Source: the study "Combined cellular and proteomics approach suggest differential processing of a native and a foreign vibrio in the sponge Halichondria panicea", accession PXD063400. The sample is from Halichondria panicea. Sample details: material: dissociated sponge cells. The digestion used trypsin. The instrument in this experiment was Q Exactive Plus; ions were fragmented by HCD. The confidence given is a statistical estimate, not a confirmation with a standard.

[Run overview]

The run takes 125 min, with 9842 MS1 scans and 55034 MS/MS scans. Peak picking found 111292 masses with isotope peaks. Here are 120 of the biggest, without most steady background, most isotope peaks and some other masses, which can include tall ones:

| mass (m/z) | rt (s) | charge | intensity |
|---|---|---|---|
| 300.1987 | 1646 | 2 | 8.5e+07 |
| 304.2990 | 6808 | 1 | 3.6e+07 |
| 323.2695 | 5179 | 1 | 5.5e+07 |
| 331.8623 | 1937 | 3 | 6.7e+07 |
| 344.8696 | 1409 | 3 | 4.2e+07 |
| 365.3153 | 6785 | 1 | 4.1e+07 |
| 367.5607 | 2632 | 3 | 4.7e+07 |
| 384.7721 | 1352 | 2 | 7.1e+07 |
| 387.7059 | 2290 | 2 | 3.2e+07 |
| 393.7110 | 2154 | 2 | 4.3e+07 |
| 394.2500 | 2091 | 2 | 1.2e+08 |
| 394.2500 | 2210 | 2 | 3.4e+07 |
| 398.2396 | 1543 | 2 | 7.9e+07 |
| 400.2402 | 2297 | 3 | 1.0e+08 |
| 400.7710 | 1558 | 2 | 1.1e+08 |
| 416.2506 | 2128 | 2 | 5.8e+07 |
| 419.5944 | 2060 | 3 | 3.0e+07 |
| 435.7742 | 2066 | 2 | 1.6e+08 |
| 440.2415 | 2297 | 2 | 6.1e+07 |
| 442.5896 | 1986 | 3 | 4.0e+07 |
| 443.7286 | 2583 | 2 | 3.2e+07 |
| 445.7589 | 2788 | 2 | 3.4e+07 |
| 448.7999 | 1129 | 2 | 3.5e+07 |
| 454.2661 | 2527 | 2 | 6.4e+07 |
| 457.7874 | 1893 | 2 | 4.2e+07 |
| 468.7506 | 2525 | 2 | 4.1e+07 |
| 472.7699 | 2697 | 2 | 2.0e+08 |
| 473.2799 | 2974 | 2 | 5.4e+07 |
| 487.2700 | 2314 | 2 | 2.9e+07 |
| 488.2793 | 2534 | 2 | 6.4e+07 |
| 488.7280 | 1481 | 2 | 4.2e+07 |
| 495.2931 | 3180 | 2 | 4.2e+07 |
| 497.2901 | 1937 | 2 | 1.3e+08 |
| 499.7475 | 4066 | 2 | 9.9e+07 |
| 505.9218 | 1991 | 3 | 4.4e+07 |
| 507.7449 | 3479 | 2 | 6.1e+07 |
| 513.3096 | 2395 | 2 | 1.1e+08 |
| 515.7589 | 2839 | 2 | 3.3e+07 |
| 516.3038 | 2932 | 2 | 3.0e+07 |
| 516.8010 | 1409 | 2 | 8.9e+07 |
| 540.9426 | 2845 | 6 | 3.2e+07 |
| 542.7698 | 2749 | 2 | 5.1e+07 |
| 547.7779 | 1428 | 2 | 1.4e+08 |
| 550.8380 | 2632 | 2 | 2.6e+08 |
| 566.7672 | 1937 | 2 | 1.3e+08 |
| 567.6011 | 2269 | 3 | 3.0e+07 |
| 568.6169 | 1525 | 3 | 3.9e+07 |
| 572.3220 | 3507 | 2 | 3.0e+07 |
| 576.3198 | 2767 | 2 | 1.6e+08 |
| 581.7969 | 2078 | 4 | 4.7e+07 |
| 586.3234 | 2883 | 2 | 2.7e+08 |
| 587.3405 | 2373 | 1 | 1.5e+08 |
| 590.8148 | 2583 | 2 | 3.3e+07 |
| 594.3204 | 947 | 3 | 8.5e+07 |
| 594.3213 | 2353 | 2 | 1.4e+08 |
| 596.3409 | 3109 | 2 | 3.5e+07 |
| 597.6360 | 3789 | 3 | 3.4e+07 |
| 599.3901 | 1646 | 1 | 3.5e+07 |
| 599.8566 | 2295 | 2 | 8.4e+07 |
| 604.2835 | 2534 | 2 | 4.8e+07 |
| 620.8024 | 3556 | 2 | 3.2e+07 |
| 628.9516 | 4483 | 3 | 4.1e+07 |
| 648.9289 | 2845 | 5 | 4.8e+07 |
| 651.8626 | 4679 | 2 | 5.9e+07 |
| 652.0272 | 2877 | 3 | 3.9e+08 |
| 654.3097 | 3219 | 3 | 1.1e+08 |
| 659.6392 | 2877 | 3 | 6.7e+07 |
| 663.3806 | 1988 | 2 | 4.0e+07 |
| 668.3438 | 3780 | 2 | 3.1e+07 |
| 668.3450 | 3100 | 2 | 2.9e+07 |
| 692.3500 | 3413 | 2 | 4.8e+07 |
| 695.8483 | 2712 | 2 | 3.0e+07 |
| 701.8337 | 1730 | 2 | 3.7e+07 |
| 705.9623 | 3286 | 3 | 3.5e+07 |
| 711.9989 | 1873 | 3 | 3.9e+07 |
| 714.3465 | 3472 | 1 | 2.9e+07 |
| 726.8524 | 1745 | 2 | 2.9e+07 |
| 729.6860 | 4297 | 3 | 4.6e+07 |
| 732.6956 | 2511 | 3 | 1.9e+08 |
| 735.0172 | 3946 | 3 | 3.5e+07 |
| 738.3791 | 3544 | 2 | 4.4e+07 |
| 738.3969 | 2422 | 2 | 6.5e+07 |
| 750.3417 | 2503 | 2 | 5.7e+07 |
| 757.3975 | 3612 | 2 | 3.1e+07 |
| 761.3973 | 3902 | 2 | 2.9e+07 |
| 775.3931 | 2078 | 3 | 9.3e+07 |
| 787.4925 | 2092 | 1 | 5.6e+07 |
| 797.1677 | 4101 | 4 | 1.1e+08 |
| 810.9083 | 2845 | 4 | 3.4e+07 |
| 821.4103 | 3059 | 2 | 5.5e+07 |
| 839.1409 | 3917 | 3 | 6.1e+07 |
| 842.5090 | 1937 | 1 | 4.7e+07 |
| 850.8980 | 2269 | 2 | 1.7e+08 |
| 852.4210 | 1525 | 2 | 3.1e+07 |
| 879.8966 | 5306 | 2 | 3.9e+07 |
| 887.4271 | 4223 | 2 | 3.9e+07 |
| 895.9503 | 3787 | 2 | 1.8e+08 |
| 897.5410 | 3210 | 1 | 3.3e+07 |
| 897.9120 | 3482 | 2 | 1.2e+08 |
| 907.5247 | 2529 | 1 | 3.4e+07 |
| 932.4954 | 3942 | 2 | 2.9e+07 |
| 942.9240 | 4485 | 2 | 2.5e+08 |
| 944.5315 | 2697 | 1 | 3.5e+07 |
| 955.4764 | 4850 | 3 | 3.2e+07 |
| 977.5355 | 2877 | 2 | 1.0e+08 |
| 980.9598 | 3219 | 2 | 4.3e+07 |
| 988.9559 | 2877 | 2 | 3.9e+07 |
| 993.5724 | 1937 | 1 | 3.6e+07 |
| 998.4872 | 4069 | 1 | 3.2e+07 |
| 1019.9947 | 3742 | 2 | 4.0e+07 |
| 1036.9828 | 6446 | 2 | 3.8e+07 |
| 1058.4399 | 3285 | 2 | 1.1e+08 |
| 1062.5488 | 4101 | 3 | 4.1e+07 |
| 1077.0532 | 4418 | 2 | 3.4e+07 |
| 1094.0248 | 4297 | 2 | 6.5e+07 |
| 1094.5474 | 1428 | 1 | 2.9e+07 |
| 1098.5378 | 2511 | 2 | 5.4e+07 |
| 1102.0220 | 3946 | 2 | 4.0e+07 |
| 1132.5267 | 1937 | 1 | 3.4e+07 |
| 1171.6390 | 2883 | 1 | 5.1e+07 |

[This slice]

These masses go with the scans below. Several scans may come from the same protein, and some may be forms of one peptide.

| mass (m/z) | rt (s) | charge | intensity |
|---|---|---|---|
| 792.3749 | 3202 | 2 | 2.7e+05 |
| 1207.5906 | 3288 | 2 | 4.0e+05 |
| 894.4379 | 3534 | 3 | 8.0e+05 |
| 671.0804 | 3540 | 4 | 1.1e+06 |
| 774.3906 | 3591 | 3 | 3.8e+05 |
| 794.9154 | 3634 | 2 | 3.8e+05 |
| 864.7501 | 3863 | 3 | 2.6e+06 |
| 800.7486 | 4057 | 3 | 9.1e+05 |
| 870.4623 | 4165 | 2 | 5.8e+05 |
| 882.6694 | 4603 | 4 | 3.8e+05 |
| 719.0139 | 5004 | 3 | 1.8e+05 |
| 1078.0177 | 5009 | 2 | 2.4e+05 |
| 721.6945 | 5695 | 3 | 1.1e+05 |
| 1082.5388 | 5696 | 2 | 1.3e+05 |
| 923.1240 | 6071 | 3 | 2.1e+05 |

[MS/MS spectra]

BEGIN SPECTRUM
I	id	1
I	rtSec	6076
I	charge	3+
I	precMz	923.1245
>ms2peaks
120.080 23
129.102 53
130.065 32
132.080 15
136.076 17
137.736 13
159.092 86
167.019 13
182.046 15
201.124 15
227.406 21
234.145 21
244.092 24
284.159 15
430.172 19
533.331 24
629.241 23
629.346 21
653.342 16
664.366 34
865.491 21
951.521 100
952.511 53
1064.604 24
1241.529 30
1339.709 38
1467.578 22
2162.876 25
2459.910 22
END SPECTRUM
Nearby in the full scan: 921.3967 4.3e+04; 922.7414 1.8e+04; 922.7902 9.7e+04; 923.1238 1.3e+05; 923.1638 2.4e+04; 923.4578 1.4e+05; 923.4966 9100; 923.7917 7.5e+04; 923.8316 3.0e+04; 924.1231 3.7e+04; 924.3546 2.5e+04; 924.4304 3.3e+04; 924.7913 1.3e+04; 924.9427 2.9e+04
Peak labels: y2 +SK at 234.145 | y5 +SLV at 533.331 | y6 +M at 664.366 | y9 +SSL at 951.521 | y10 +L at 1064.604 | y13 +STS at 1339.709 | y1-H2O at 129.102 | NEW internal at 430.172 | Imm-W at 159.092
First choice: ESKDPNDVLNEWSTSLSSLMSLVSK at M+1
Confidence: 0.80
From: 26S proteasome non-ATPase regulatory subunit 12 (A0A3S8NV33, Halichondria panicea), if the peptide is right

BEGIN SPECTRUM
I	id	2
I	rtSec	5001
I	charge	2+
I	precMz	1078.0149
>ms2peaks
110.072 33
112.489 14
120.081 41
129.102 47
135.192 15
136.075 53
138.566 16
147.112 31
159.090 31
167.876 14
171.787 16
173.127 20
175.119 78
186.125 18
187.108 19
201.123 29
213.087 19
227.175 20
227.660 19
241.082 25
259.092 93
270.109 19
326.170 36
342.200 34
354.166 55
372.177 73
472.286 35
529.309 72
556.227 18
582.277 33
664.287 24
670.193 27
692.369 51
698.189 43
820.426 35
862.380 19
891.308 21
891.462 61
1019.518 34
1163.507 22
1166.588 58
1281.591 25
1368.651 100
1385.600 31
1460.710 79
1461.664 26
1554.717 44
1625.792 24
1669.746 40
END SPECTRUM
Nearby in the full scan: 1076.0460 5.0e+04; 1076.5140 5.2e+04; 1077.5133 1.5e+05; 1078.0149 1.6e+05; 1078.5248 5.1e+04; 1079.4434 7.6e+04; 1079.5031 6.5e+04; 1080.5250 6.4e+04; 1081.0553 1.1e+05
Peak labels: y1 +R at 175.119 | y4 +PSL at 472.286 | y5 +G at 529.309 | y6 +Y at 692.369 | y7 +Q at 820.426 | y8 +A at 891.462 | y9 +Q at 1019.518 | y10 +F at 1166.588 | y12 +SD at 1368.651 | y13 +W at 1554.717 | y14 +D at 1669.746 | b2 +EE at 259.092 | b3 +L at 372.177 | b2-H2O at 241.082 | b3-H2O at 354.166 | b5-H2O at 582.277 | SL-CO internal at 173.127 | SL internal at 201.123 | LL internal at 227.175 | LLD internal at 342.200 | Imm-F at 120.081 | Imm-Y at 136.075 | Imm-W at 159.090
First choice: EELLDWSDFQAQYGPSLR at M+1
Confidence: 0.99
From: 26S proteasome non-ATPase regulatory subunit 12 (A0A3S8NV33, Halichondria panicea)

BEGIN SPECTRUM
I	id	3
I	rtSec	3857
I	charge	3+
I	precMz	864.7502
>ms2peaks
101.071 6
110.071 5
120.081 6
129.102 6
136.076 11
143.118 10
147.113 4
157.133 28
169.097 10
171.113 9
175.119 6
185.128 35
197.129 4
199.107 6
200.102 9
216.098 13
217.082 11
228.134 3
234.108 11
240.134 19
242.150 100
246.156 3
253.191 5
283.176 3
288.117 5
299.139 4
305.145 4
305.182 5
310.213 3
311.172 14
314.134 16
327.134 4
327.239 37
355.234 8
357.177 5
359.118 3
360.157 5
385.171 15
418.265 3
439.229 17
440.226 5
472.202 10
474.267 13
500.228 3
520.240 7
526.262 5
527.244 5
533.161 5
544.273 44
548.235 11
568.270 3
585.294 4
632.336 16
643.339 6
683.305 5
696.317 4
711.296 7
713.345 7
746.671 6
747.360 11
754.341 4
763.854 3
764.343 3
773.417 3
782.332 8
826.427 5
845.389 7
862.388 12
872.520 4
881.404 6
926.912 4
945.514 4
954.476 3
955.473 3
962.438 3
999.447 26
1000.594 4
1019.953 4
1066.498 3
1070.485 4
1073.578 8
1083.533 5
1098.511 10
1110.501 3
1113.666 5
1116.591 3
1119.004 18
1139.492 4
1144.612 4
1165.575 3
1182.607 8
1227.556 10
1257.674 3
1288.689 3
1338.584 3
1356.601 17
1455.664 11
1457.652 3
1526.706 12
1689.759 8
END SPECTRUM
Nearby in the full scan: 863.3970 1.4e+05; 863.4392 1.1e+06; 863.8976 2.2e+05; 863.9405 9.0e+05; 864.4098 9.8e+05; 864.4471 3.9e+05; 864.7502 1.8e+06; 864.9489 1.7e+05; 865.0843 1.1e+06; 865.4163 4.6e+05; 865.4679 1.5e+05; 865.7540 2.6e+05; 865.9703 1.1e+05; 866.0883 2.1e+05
Peak labels: y1 +R at 175.119 | y4 +PTT at 474.267 | y6 +GT at 632.336 | y7 +D at 747.360 | y8 +D at 862.388 | y9 +H at 999.447 | y9^2 at 500.228 | y10 +V at 1098.511 | y11 +E at 1227.556 | y12 +E at 1356.601 | y13 +V at 1455.664 | y14 +A at 1526.706 | y14^2 at 763.854 | y15 +Y at 1689.759 | y15^2 at 845.389 | y16^2 +Y at 926.912 | y17^2 +A at 962.438 | y18^2 +D at 1019.953 | y19^2 +T at 1070.485 | y20^2 +P at 1119.004 | b2 +AL at 185.128 | b3 +G at 242.150 | b4 +L at 355.234 | y12-H2O at 1338.584 | a2 at 157.133 | a4 at 327.239 | LG-CO internal at 143.118 | LG internal at 171.113 | PT internal at 199.107 | TD internal at 217.082 | TDA internal at 288.117 | YY-CO internal at 299.139 | PTD internal at 314.134 | YY internal at 327.134 | GTPT internal at 357.177 | PTDA internal at 385.171 | PTDAY internal at 548.235 | PTDAYY internal at 711.296 | Imm-H at 110.071 | Imm-Y at 136.076
First choice: ALGLPTDAYYAVEEVHDDGTPTTR at M+1
Confidence: 0.99
From: 26S proteasome non-ATPase regulatory subunit 7 (A0A3S8NV43, Halichondria panicea)

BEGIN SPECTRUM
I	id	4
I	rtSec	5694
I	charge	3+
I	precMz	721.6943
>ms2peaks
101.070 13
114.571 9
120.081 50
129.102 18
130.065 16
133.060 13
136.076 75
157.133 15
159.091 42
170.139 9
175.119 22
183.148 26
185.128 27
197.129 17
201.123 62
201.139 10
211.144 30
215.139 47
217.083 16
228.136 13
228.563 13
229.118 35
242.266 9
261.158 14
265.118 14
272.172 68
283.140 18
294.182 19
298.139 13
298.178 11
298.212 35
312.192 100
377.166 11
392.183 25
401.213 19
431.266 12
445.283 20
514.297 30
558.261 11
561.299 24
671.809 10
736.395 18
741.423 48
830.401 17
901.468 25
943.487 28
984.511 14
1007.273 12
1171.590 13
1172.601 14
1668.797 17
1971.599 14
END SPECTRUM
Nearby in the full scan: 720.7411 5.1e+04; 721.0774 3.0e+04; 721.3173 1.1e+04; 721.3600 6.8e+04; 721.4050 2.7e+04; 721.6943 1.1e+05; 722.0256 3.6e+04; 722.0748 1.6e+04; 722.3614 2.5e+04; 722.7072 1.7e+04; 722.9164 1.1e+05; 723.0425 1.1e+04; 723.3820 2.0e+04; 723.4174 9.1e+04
Peak labels: y1 +R at 175.119 | y2 +P at 272.172 | y3 +E at 401.213 | y4 +L at 514.297 | y6 +NL at 741.423 | b2 +DL at 229.118 | b3 +Y at 392.183 | a2 at 201.123 | TPL-H2O internal at 294.182 | TPL internal at 312.192 | PLTMD internal at 558.261 | Imm-Q at 101.070 | Imm-Y at 136.076 | Imm-W at 159.091
First choice: DLYTPLTMDQGWNLLEPR at M+1
Confidence: 0.90
From: Proteasome assembly chaperone 2 (A0A3S5HGR9, Halichondria panicea)

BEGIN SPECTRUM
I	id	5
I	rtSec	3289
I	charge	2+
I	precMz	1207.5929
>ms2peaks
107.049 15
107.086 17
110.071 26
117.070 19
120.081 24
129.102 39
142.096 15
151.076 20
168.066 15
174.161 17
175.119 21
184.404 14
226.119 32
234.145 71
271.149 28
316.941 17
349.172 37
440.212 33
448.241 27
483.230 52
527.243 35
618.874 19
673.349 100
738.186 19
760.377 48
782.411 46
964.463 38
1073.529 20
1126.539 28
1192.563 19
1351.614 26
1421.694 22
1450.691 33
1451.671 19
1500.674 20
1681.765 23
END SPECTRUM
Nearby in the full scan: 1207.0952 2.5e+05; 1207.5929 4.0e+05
Peak labels: y2 +SK at 234.145 | y3 +D at 349.172 | y4 +V at 448.241 | y6 +PQ at 673.349 | y7 +S at 760.377 | y9 +GF at 964.463 | b2 +NR at 271.149 | b4 +PD at 483.230 | b7 +SVI at 782.411 | b9 +YQ at 1073.529 | b11 +YN[Deamidated] at 1351.614 | b12 +V at 1450.691 | y1-H2O at 129.102 | y13-H2O at 1451.671 | PQ internal at 226.119 | PQVD internal at 440.212 | PQVDS internal at 527.243 | Imm-F at 120.081
First choice: NRPDSVIYQYN[Deamidated]VGFSPQVDSK
Confidence: 0.70
Competing matches: NRPDSVIYQYNVGFSPQVDSK at M+1 (prob. 0.15)
The extra dalton could be deamidation or an isotope peak.
From: Putative piwi-1 (A0A2S1PRW5, Halichondria panicea)

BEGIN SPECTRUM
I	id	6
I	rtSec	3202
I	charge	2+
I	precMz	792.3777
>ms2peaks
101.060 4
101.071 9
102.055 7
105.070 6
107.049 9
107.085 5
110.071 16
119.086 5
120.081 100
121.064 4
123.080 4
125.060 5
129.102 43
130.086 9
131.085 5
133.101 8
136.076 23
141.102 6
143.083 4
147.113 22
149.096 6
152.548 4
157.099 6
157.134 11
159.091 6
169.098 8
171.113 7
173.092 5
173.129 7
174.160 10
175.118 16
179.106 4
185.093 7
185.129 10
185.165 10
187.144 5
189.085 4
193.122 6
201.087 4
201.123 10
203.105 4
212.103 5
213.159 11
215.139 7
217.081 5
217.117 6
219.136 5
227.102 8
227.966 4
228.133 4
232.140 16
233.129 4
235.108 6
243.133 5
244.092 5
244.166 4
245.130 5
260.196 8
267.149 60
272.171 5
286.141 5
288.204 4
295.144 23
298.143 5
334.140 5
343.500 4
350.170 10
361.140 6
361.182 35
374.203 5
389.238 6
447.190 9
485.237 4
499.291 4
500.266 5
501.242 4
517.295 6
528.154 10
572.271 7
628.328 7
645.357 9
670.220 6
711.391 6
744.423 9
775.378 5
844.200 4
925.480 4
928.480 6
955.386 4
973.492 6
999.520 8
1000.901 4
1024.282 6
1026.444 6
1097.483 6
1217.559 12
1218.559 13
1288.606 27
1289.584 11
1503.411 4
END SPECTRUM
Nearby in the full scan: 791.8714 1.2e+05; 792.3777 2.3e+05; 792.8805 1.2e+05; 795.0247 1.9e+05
Peak labels: y1 +K at 147.113 | y2 +L at 260.196 | y3 +E at 389.238 | y4 +Q at 517.295 | y5 +Q at 645.357 | y6 +V at 744.423 | y8 +ND at 973.492 | y10 +DE at 1217.559 | y11 +A at 1288.606 | b2 +FF at 295.144 | y1-H2O at 129.102 | y1-NH3 at 130.086 | y4-H2O at 499.291 | y4-NH3 at 500.266 | y5-NH3 at 628.328 | a2 at 267.149 | FAD internal at 334.140 | VQQE internal at 485.237 | Imm-Q at 101.071 | Imm-E at 102.055 | Imm-F at 120.081 | y10 M+1 at 1218.559
First choice: FFADENDVQQELK at M+1
Confidence: 0.99
From: 26S proteasome non-ATPase regulatory subunit 12 (A0A3S8NV33, Halichondria panicea)

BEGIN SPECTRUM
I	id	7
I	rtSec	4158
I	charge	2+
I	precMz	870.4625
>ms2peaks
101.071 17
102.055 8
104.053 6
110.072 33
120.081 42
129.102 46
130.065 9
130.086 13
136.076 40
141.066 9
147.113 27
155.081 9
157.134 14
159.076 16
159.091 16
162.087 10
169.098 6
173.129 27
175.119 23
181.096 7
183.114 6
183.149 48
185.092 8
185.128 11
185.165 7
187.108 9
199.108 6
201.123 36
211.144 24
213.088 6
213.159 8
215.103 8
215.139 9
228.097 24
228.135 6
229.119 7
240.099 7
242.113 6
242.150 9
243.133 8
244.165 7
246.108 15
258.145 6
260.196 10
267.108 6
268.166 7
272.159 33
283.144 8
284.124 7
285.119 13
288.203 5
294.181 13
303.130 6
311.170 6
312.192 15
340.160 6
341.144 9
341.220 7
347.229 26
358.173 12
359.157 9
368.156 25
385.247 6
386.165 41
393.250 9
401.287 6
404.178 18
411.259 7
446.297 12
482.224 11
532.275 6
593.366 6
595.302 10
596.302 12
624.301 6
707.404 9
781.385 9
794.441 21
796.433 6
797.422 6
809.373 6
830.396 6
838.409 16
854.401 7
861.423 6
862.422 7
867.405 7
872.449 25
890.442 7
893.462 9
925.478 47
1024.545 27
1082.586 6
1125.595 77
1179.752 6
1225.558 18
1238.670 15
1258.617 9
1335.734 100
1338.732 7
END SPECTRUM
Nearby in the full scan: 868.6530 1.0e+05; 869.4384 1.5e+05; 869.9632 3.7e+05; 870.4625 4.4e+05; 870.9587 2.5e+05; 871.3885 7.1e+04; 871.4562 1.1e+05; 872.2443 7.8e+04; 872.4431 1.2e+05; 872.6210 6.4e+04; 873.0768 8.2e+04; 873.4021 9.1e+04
Peak labels: y1 +K at 147.113 | y2 +L at 260.196 | y3 +S at 347.229 | y4 +V at 446.297 | y5 +F at 593.366 | y6 +N at 707.404 | y7 +S at 794.441 | y8 +M at 925.478 | y9 +V at 1024.545 | y10 +T at 1125.595 | y11 +I at 1238.670 | y12 +P at 1335.734 | b2 +GT at 159.076 | b3 +S at 246.108 | b4 +G at 303.130 | b5 +T at 404.178 | y1-H2O at 129.102 | y1-NH3 at 130.086 | b2-H2O at 141.066 | b3-H2O at 228.097 | b4-H2O at 285.119 | b5-H2O at 386.165 | b7-H2O at 596.302 | VS-H2O internal at 169.098 | TV-CO internal at 173.129 | TP-H2O internal at 181.096 | TV-H2O internal at 183.114 | PI-CO internal at 183.149 | VS internal at 187.108 | TP internal at 199.108 | TV internal at 201.123 | PI internal at 211.144 | IT internal at 215.139 | TPI-H2O internal at 294.181 | TPI internal at 312.192 | PITV internal at 411.259 | Imm-M at 104.053 | Imm-F at 120.081
First choice: GTSGTPITVMSNFVSLK at M+1
Confidence: 0.99
From: Putative piwi-1 (A0A2S1PRW5, Halichondria panicea)

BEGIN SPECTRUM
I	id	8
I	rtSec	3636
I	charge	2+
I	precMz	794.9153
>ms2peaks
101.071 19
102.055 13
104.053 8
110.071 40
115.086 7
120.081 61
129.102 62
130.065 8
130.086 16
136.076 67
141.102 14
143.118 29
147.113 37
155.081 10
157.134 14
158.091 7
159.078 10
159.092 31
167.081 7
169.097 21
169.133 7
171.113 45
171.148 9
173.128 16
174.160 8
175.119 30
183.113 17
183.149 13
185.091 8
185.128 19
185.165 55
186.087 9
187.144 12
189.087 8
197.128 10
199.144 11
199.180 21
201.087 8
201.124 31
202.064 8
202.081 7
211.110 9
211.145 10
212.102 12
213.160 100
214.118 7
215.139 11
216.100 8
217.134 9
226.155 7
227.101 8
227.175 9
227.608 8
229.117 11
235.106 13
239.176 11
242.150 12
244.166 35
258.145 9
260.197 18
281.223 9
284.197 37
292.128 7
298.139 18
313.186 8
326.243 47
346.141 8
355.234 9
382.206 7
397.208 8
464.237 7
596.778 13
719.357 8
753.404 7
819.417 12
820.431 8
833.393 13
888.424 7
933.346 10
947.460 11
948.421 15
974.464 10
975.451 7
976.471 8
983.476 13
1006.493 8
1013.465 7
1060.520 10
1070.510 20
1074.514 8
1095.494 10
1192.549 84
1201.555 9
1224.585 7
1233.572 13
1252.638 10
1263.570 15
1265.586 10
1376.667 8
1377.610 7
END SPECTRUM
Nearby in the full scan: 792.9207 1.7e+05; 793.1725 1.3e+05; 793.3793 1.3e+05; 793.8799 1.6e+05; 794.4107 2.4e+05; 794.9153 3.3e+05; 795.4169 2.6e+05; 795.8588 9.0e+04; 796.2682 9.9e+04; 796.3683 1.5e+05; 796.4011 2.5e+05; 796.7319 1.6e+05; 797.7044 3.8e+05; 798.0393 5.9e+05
Peak labels: y1 +K at 147.113 | y2 +L at 260.197 | y6 at 719.357 | y7 +N at 833.393 | y8 +D at 948.421 | y9 +F at 1095.494 | y10 +P at 1192.549 | y10^2 at 596.778 | y12 +LA at 1376.667 | b2 +VL at 213.160 | b3 +L at 326.243 | y1-H2O at 129.102 | y1-NH3 at 130.086 | a2 at 185.165 | Imm-Q at 101.071 | Imm-E at 102.055 | Imm-F at 120.081
First choice: VLLAPFDNEQSDLK
Confidence: 0.99
From: 26S proteasome non-ATPase regulatory subunit 12 (A0A3S8NV33, Halichondria panicea)

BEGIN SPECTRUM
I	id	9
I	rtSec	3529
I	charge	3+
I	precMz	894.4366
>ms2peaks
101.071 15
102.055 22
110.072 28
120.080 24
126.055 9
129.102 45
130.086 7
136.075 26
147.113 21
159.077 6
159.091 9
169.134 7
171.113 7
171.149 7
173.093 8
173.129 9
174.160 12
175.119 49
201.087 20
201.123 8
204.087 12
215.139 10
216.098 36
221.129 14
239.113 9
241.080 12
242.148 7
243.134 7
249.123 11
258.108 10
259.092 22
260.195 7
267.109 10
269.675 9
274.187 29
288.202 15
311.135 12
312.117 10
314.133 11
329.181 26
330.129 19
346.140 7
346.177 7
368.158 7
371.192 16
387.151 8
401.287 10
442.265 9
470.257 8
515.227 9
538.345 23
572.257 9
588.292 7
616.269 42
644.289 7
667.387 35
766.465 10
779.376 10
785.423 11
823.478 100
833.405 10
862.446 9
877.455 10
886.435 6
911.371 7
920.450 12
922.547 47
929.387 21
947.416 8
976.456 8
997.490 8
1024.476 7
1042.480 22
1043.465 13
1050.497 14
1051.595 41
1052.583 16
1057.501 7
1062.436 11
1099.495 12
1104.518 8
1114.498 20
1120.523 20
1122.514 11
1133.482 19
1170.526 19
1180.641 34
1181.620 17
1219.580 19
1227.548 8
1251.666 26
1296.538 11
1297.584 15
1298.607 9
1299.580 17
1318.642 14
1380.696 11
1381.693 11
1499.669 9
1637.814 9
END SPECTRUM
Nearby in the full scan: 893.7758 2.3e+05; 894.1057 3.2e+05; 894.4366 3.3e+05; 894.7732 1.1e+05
Peak labels: y1 +R at 175.119 | y2 +L at 288.202 | y3 +L at 401.287 | y4 +H at 538.345 | y4^2 at 269.675 | y5 +E at 667.387 | y6 +V at 766.465 | y7 +G at 823.478 | y8 +V at 922.547 | y9 +E at 1051.595 | y10 +E at 1180.641 | y11 +A at 1251.666 | y12 +E at 1380.696 | y15 +GAE at 1637.814 | b2 +TF at 249.123 | b4 +EH at 515.227 | b5 +T at 616.269 | b8 +PSE at 929.387 | b9 +I at 1042.480 | b10 +G at 1099.495 | b11 +A at 1170.526 | b12 +E at 1299.580 | b14 +EA at 1499.669 | b9-H2O at 1024.476 | a2 at 221.129 | IG internal at 171.113 | AE-CO internal at 173.093 | AE internal at 201.087 | EI-CO internal at 215.139 | HT internal at 239.113 | EE-H2O internal at 241.080 | IGA internal at 242.148 | EI internal at 243.134 | GAE internal at 258.108 | EE internal at 259.092 | EH internal at 267.109 | AEE-H2O internal at 312.117 | PSE internal at 314.133 | AEE internal at 330.129 | EHT internal at 368.158 | EIGA internal at 371.192 | GAEE internal at 387.151 | Imm-E at 102.055 | Imm-H at 110.072 | Imm-F at 120.080 | y12 M+1 at 1381.693
First choice: TFEHTPSEIGAEEAEEVGVEHLLR at M+2
Confidence: 0.99
From: 26S proteasome non-ATPase regulatory subunit 7 (A0A3S8NV43, Halichondria panicea)

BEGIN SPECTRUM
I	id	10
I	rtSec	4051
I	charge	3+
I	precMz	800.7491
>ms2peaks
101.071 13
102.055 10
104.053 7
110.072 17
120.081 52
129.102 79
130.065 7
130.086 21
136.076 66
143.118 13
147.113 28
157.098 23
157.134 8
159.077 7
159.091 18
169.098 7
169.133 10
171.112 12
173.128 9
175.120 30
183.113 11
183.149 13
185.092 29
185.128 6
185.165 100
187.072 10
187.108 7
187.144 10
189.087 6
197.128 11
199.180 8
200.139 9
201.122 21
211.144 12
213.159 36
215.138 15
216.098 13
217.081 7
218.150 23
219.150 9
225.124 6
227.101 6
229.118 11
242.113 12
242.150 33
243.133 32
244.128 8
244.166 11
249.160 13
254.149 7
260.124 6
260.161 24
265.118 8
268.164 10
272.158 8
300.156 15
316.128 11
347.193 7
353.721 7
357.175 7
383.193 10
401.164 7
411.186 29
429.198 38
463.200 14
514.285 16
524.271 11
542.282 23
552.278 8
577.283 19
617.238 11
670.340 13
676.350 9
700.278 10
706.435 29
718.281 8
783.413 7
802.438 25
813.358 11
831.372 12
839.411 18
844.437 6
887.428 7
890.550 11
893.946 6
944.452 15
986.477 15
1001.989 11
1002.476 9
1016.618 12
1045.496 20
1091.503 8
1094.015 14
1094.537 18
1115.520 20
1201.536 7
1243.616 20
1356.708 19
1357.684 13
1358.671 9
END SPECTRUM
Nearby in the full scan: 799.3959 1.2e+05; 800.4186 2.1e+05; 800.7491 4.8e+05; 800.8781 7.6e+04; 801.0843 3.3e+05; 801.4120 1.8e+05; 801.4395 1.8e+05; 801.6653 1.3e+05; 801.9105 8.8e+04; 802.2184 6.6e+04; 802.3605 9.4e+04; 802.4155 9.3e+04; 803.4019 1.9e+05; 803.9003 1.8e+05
Peak labels: y1 +K at 147.113 | y2 +A at 218.150 | y3 +E at 347.193 | y5 +TE at 577.283 | y6 +V at 676.350 | y7 +Y at 839.411 | y8 +F at 986.477 | y9 +E at 1115.520 | y10 +K at 1243.616 | y11 +I at 1356.708 | y15^2 at 893.946 | y17^2 +SE at 1001.989 | y18^2 +S at 1045.496 | b2 +VL at 213.159 | y1-H2O at 129.102 | y1-NH3 at 130.086 | y2-H2O at 200.139 | y2-NH3 at 201.122 | y11-NH3^2 at 670.340 | a2 at 185.165 | PSSE internal at 401.164 | PSSETD internal at 617.238 | Imm-E at 102.055 | Imm-F at 120.081 | Imm-Y at 136.076
First choice: VLPSSETDTIIKEFYVTEEAK at M+1
Confidence: 0.99
From: Proteasome subunit alpha type (A0A3Q8QF78, Halichondria panicea)

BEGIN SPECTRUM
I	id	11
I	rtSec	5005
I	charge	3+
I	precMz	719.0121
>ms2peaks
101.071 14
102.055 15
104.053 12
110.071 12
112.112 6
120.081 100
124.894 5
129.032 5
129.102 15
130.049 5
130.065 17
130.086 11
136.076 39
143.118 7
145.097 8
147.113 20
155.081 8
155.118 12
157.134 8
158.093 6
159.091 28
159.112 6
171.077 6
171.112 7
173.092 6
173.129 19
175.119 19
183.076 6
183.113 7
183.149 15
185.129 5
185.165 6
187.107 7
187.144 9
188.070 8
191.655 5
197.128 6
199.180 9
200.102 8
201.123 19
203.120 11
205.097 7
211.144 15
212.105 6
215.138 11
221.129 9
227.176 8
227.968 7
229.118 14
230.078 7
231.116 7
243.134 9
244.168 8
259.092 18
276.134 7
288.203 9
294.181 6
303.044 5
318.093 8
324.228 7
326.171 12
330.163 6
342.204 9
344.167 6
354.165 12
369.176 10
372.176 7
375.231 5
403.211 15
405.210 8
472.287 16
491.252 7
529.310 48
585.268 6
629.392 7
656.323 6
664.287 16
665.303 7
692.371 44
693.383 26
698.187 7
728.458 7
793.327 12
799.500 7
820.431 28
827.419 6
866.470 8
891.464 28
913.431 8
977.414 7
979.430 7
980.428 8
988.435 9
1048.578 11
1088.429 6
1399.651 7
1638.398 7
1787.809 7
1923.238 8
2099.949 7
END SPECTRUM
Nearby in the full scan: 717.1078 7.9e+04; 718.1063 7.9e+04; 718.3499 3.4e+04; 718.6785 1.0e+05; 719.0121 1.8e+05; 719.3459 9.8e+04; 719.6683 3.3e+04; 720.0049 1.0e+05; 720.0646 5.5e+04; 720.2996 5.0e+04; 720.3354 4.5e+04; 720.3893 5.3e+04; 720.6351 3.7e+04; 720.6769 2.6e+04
Peak labels: y1 +R at 175.119 | y2 +L at 288.203 | y3 +S at 375.231 | y4 +P at 472.287 | y5 +G at 529.310 | y6 +Y at 692.371 | y7 +Q at 820.431 | y8 +A at 891.464 | b2 +EE at 259.092 | b3 +L at 372.176 | y1-NH3 at 158.093 | b3-H2O at 354.165 | a1 at 102.055 | LLD internal at 342.204 | Imm-Q at 101.071 | Imm-F at 120.081 | Imm-Y at 136.076 | Imm-W at 159.091
First choice: EELLDWSDFQAQYGPSLR at M+1
Confidence: 0.98
From: 26S proteasome non-ATPase regulatory subunit 12 (A0A3S8NV33, Halichondria panicea)

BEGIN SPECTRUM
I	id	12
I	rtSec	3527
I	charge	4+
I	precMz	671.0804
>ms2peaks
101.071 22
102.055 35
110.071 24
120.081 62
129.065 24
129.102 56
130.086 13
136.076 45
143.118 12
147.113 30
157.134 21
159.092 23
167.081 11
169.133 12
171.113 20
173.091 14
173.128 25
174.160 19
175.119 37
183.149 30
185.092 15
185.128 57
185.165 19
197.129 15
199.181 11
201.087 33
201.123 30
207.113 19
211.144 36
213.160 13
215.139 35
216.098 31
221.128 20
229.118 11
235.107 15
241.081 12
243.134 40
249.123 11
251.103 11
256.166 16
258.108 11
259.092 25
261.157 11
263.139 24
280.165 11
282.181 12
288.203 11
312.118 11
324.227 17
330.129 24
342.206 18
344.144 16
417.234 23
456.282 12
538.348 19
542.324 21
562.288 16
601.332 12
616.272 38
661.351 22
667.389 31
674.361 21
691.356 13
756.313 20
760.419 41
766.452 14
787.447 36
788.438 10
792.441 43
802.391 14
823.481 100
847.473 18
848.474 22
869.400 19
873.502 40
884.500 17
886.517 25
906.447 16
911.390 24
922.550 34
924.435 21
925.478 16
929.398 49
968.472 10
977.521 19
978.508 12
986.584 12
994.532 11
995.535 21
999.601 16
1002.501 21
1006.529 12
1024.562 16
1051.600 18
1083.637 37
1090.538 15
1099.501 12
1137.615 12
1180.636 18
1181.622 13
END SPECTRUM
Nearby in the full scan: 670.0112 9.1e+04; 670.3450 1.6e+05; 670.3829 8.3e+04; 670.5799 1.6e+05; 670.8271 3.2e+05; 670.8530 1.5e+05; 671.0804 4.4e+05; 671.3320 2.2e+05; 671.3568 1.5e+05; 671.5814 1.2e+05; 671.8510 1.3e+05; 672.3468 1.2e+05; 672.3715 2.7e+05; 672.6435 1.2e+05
Peak labels: y1 +R at 175.119 | y2 +L at 288.203 | y4 +HL at 538.348 | y5 +E at 667.389 | y6 +V at 766.452 | y7 +G at 823.481 | y8 +V at 922.550 | y9 +E at 1051.600 | y10 +E at 1180.636 | b2 +TF at 249.123 | b5 +EHT at 616.272 | b8 +PSE at 929.398 | b10 +IG at 1099.501 | b8-H2O at 911.390 | a2 at 221.128 | VGV internal at 256.166 | GAE internal at 258.108 | AEE-H2O internal at 312.118 | AEE internal at 330.129 | Imm-E at 102.055 | Imm-H at 110.071 | Imm-F at 120.081
First choice: TFEHTPSEIGAEEAEEVGVEHLLR at M+2
Confidence: 0.99
From: 26S proteasome non-ATPase regulatory subunit 7 (A0A3S8NV43, Halichondria panicea)

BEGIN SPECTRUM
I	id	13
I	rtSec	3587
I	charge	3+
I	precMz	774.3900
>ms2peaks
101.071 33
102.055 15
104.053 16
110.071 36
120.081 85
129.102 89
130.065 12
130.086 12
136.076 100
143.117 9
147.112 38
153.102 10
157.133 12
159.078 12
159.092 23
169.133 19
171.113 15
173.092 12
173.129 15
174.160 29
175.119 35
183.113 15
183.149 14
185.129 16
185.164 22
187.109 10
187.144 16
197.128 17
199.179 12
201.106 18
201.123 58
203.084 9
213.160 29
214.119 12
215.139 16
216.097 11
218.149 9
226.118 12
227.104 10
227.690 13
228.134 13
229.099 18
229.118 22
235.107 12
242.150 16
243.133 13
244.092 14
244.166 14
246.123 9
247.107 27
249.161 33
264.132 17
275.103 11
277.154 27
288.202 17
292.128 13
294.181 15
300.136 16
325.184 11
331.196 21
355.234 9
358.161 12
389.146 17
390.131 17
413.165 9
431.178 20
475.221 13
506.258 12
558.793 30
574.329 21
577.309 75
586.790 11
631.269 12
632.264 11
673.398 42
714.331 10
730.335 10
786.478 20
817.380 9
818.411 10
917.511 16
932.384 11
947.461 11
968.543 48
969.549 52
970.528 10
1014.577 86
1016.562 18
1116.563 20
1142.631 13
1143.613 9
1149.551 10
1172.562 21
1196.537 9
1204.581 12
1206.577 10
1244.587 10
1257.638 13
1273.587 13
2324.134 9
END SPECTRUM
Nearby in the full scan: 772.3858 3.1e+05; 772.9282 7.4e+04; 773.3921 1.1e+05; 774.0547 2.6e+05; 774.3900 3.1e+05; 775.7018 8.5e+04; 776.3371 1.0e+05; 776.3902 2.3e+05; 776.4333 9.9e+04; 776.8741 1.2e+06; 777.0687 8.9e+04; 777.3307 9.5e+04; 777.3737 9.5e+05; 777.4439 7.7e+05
Peak labels: y1 +K at 147.112 | y3 +PS at 331.196 | y5 +SR at 574.329 | y6 +V at 673.398 | y7 +L at 786.478 | y8 +M at 917.511 | y9 +P at 1014.577 | y10 +Q at 1142.631 | b2 +QY at 292.128 | y1-H2O at 129.102 | y1-NH3 at 130.086 | b2-NH3 at 275.103 | b3-H2O at 389.146 | b3-NH3 at 390.131 | b5-H2O at 631.269 | b6-H2O at 730.335 | b7-H2O at 817.380 | a1 at 101.071 | a2 at 264.132 | DIE internal at 358.161 | EVSD internal at 431.178 | Imm-E at 102.055 | Imm-M at 104.053 | Imm-Y at 136.076
First choice: QYDIEVSDLDQPMLVSRPSK at M+1
Confidence: 0.99
From: Putative piwi-1 (A0A2S1PRW5, Halichondria panicea)

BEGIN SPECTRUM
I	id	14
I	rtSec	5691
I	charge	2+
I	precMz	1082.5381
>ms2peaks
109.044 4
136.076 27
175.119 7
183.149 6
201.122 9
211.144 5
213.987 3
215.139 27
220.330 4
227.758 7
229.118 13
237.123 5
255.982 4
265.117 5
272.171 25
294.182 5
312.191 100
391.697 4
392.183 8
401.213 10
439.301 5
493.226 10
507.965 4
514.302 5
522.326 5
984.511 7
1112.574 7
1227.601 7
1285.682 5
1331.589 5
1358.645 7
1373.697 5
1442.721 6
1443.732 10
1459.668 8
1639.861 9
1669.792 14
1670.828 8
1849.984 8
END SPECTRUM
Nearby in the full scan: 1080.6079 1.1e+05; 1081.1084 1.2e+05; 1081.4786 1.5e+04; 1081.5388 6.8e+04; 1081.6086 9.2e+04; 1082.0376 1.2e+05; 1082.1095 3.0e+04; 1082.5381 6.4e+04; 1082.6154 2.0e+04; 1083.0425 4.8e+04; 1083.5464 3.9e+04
Peak labels: y1 +R at 175.119 | y2 +P at 272.171 | y3 +E at 401.213 | y4 +L at 514.302 | y8 at 984.511 | y9 +Q at 1112.574 | y10 +D at 1227.601 | y11 +M at 1358.645 | b2 +DL at 229.118 | b3 +Y at 392.183 | b4 +T at 493.226 | a2 at 201.122 | TPL-H2O internal at 294.182 | TPL internal at 312.191 | Imm-Y at 136.076
First choice: DLYTPLTMDQGWNLLEPR at M+2
Confidence: 0.99
From: Proteasome assembly chaperone 2 (A0A3S5HGR9, Halichondria panicea)

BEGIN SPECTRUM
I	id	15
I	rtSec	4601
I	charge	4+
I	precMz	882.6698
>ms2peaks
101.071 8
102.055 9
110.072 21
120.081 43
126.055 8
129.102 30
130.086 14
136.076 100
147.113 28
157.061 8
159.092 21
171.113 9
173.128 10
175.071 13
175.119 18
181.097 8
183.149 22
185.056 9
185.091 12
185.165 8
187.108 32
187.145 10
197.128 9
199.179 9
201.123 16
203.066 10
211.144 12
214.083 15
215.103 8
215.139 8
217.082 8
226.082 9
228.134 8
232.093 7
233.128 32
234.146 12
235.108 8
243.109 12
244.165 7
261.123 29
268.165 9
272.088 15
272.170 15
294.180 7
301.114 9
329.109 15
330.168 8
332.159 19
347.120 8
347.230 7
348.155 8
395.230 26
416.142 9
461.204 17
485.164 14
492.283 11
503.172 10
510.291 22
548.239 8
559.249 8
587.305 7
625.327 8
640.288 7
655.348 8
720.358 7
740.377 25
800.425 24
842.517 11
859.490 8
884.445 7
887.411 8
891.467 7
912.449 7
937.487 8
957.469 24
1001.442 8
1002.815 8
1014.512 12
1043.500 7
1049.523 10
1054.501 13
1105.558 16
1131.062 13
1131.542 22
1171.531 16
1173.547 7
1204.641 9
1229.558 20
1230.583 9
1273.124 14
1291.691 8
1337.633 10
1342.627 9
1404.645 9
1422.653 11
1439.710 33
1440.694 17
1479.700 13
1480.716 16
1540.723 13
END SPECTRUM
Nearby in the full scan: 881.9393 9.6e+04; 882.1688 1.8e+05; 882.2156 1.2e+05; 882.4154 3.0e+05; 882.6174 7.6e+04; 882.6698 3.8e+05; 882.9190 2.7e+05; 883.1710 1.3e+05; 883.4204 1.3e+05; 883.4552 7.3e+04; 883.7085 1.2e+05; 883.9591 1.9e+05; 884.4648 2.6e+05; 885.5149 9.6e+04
Peak labels: y1 +K at 147.113 | y2 +S at 234.146 | y3 +L at 347.230 | y4 +Y at 510.291 | y5 +D at 625.327 | y7 +MM at 887.411 | y8 +N at 1001.442 | y10 +GL at 1171.531 | y12 +NH at 1422.653 | y17^2 at 957.469 | y19^2 +AI at 1049.523 | y20^2 +Y at 1131.062 | y24^2 at 1273.124 | y25^2 +E at 1337.633 | b2 +DS at 203.066 | b4 +SG at 347.120 | y1-H2O at 129.102 | y1-NH3 at 130.086 | y4-H2O at 492.283 | y12-H2O at 1404.645 | b2-H2O at 185.056 | b3-H2O at 272.088 | b4-H2O at 329.109 | b5-H2O at 416.142 | b6-H2O at 503.172 | b22-H2O^2 at 1043.500 | a2 at 175.071 | SSG-H2O internal at 214.083 | GGL internal at 228.134 | SSG internal at 232.093 | EGGG internal at 301.114 | PYA internal at 332.159 | SPY internal at 348.155 | PYAE internal at 461.204 | Imm-E at 102.055 | Imm-H at 110.072 | Imm-Y at 136.076
First choice: DSSGSSPYAEGGGLYAIGLIHANHGLNMMDYLSK at M+2
Confidence: 0.90
From: 26S proteasome non-ATPase regulatory subunit 1 (A0A3Q8QG07, Halichondria panicea)

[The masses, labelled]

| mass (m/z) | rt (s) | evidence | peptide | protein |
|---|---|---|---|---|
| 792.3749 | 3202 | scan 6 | FFADENDVQQELK at M+1 | 26S proteasome non-ATPase regulatory subunit 12 (A0A3S8NV33) |
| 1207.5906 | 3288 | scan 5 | NRPDSVIYQYN[Deamidated]VGFSPQVDSK (uncertain) | Putative piwi-1 (A0A2S1PRW5) |
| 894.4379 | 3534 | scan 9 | TFEHTPSEIGAEEAEEVGVEHLLR at M+2 | 26S proteasome non-ATPase regulatory subunit 7 (A0A3S8NV43) |
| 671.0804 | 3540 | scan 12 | TFEHTPSEIGAEEAEEVGVEHLLR at M+2 | 26S proteasome non-ATPase regulatory subunit 7 (A0A3S8NV43) |
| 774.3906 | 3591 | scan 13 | QYDIEVSDLDQPMLVSRPSK at M+1 | Putative piwi-1 (A0A2S1PRW5) |
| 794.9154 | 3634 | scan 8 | VLLAPFDNEQSDLK | 26S proteasome non-ATPase regulatory subunit 12 (A0A3S8NV33) |
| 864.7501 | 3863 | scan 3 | ALGLPTDAYYAVEEVHDDGTPTTR at M+1 | 26S proteasome non-ATPase regulatory subunit 7 (A0A3S8NV43) |
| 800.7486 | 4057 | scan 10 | VLPSSETDTIIKEFYVTEEAK at M+1 | Proteasome subunit alpha type (A0A3Q8QF78) |
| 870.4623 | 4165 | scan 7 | GTSGTPITVMSNFVSLK at M+1 | Putative piwi-1 (A0A2S1PRW5) |
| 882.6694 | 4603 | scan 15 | DSSGSSPYAEGGGLYAIGLIHANHGLNMMDYLSK at M+2 | 26S proteasome non-ATPase regulatory subunit 1 (A0A3Q8QG07) |
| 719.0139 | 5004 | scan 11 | EELLDWSDFQAQYGPSLR at M+1 | 26S proteasome non-ATPase regulatory subunit 12 (A0A3S8NV33) |
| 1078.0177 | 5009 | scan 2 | EELLDWSDFQAQYGPSLR at M+1 | 26S proteasome non-ATPase regulatory subunit 12 (A0A3S8NV33) |
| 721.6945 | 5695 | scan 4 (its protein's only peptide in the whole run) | DLYTPLTMDQGWNLLEPR at M+1 | Proteasome assembly chaperone 2 (A0A3S5HGR9) (rests on one peptide) |
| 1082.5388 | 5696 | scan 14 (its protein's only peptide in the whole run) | DLYTPLTMDQGWNLLEPR at M+2 | Proteasome assembly chaperone 2 (A0A3S5HGR9) (rests on one peptide) |
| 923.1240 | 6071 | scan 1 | ESKDPNDVLNEWSTSLSSLMSLVSK at M+1 (uncertain) | 26S proteasome non-ATPase regulatory subunit 12 (A0A3S8NV33), if the peptide is right |

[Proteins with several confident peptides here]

- Scans 2, 6, 8 and 11: 3 peptides of 26S proteasome non-ATPase regulatory subunit 12 (A0A3S8NV33, Halichondria panicea). These scans cover residues 206-218, 269-282 and 307-324 of its 453 residues. Scan 1 may belong here too.
- Scans 3, 9 and 12: 2 peptides of 26S proteasome non-ATPase regulatory subunit 7 (A0A3S8NV43, Halichondria panicea). These scans cover residues 131-178 of its 339 residues.
- Scans 5, 7 and 13: 3 peptides of Putative piwi-1 (A0A2S1PRW5, Halichondria panicea). These scans cover residues 126-163 and 369-388 of its 890 residues.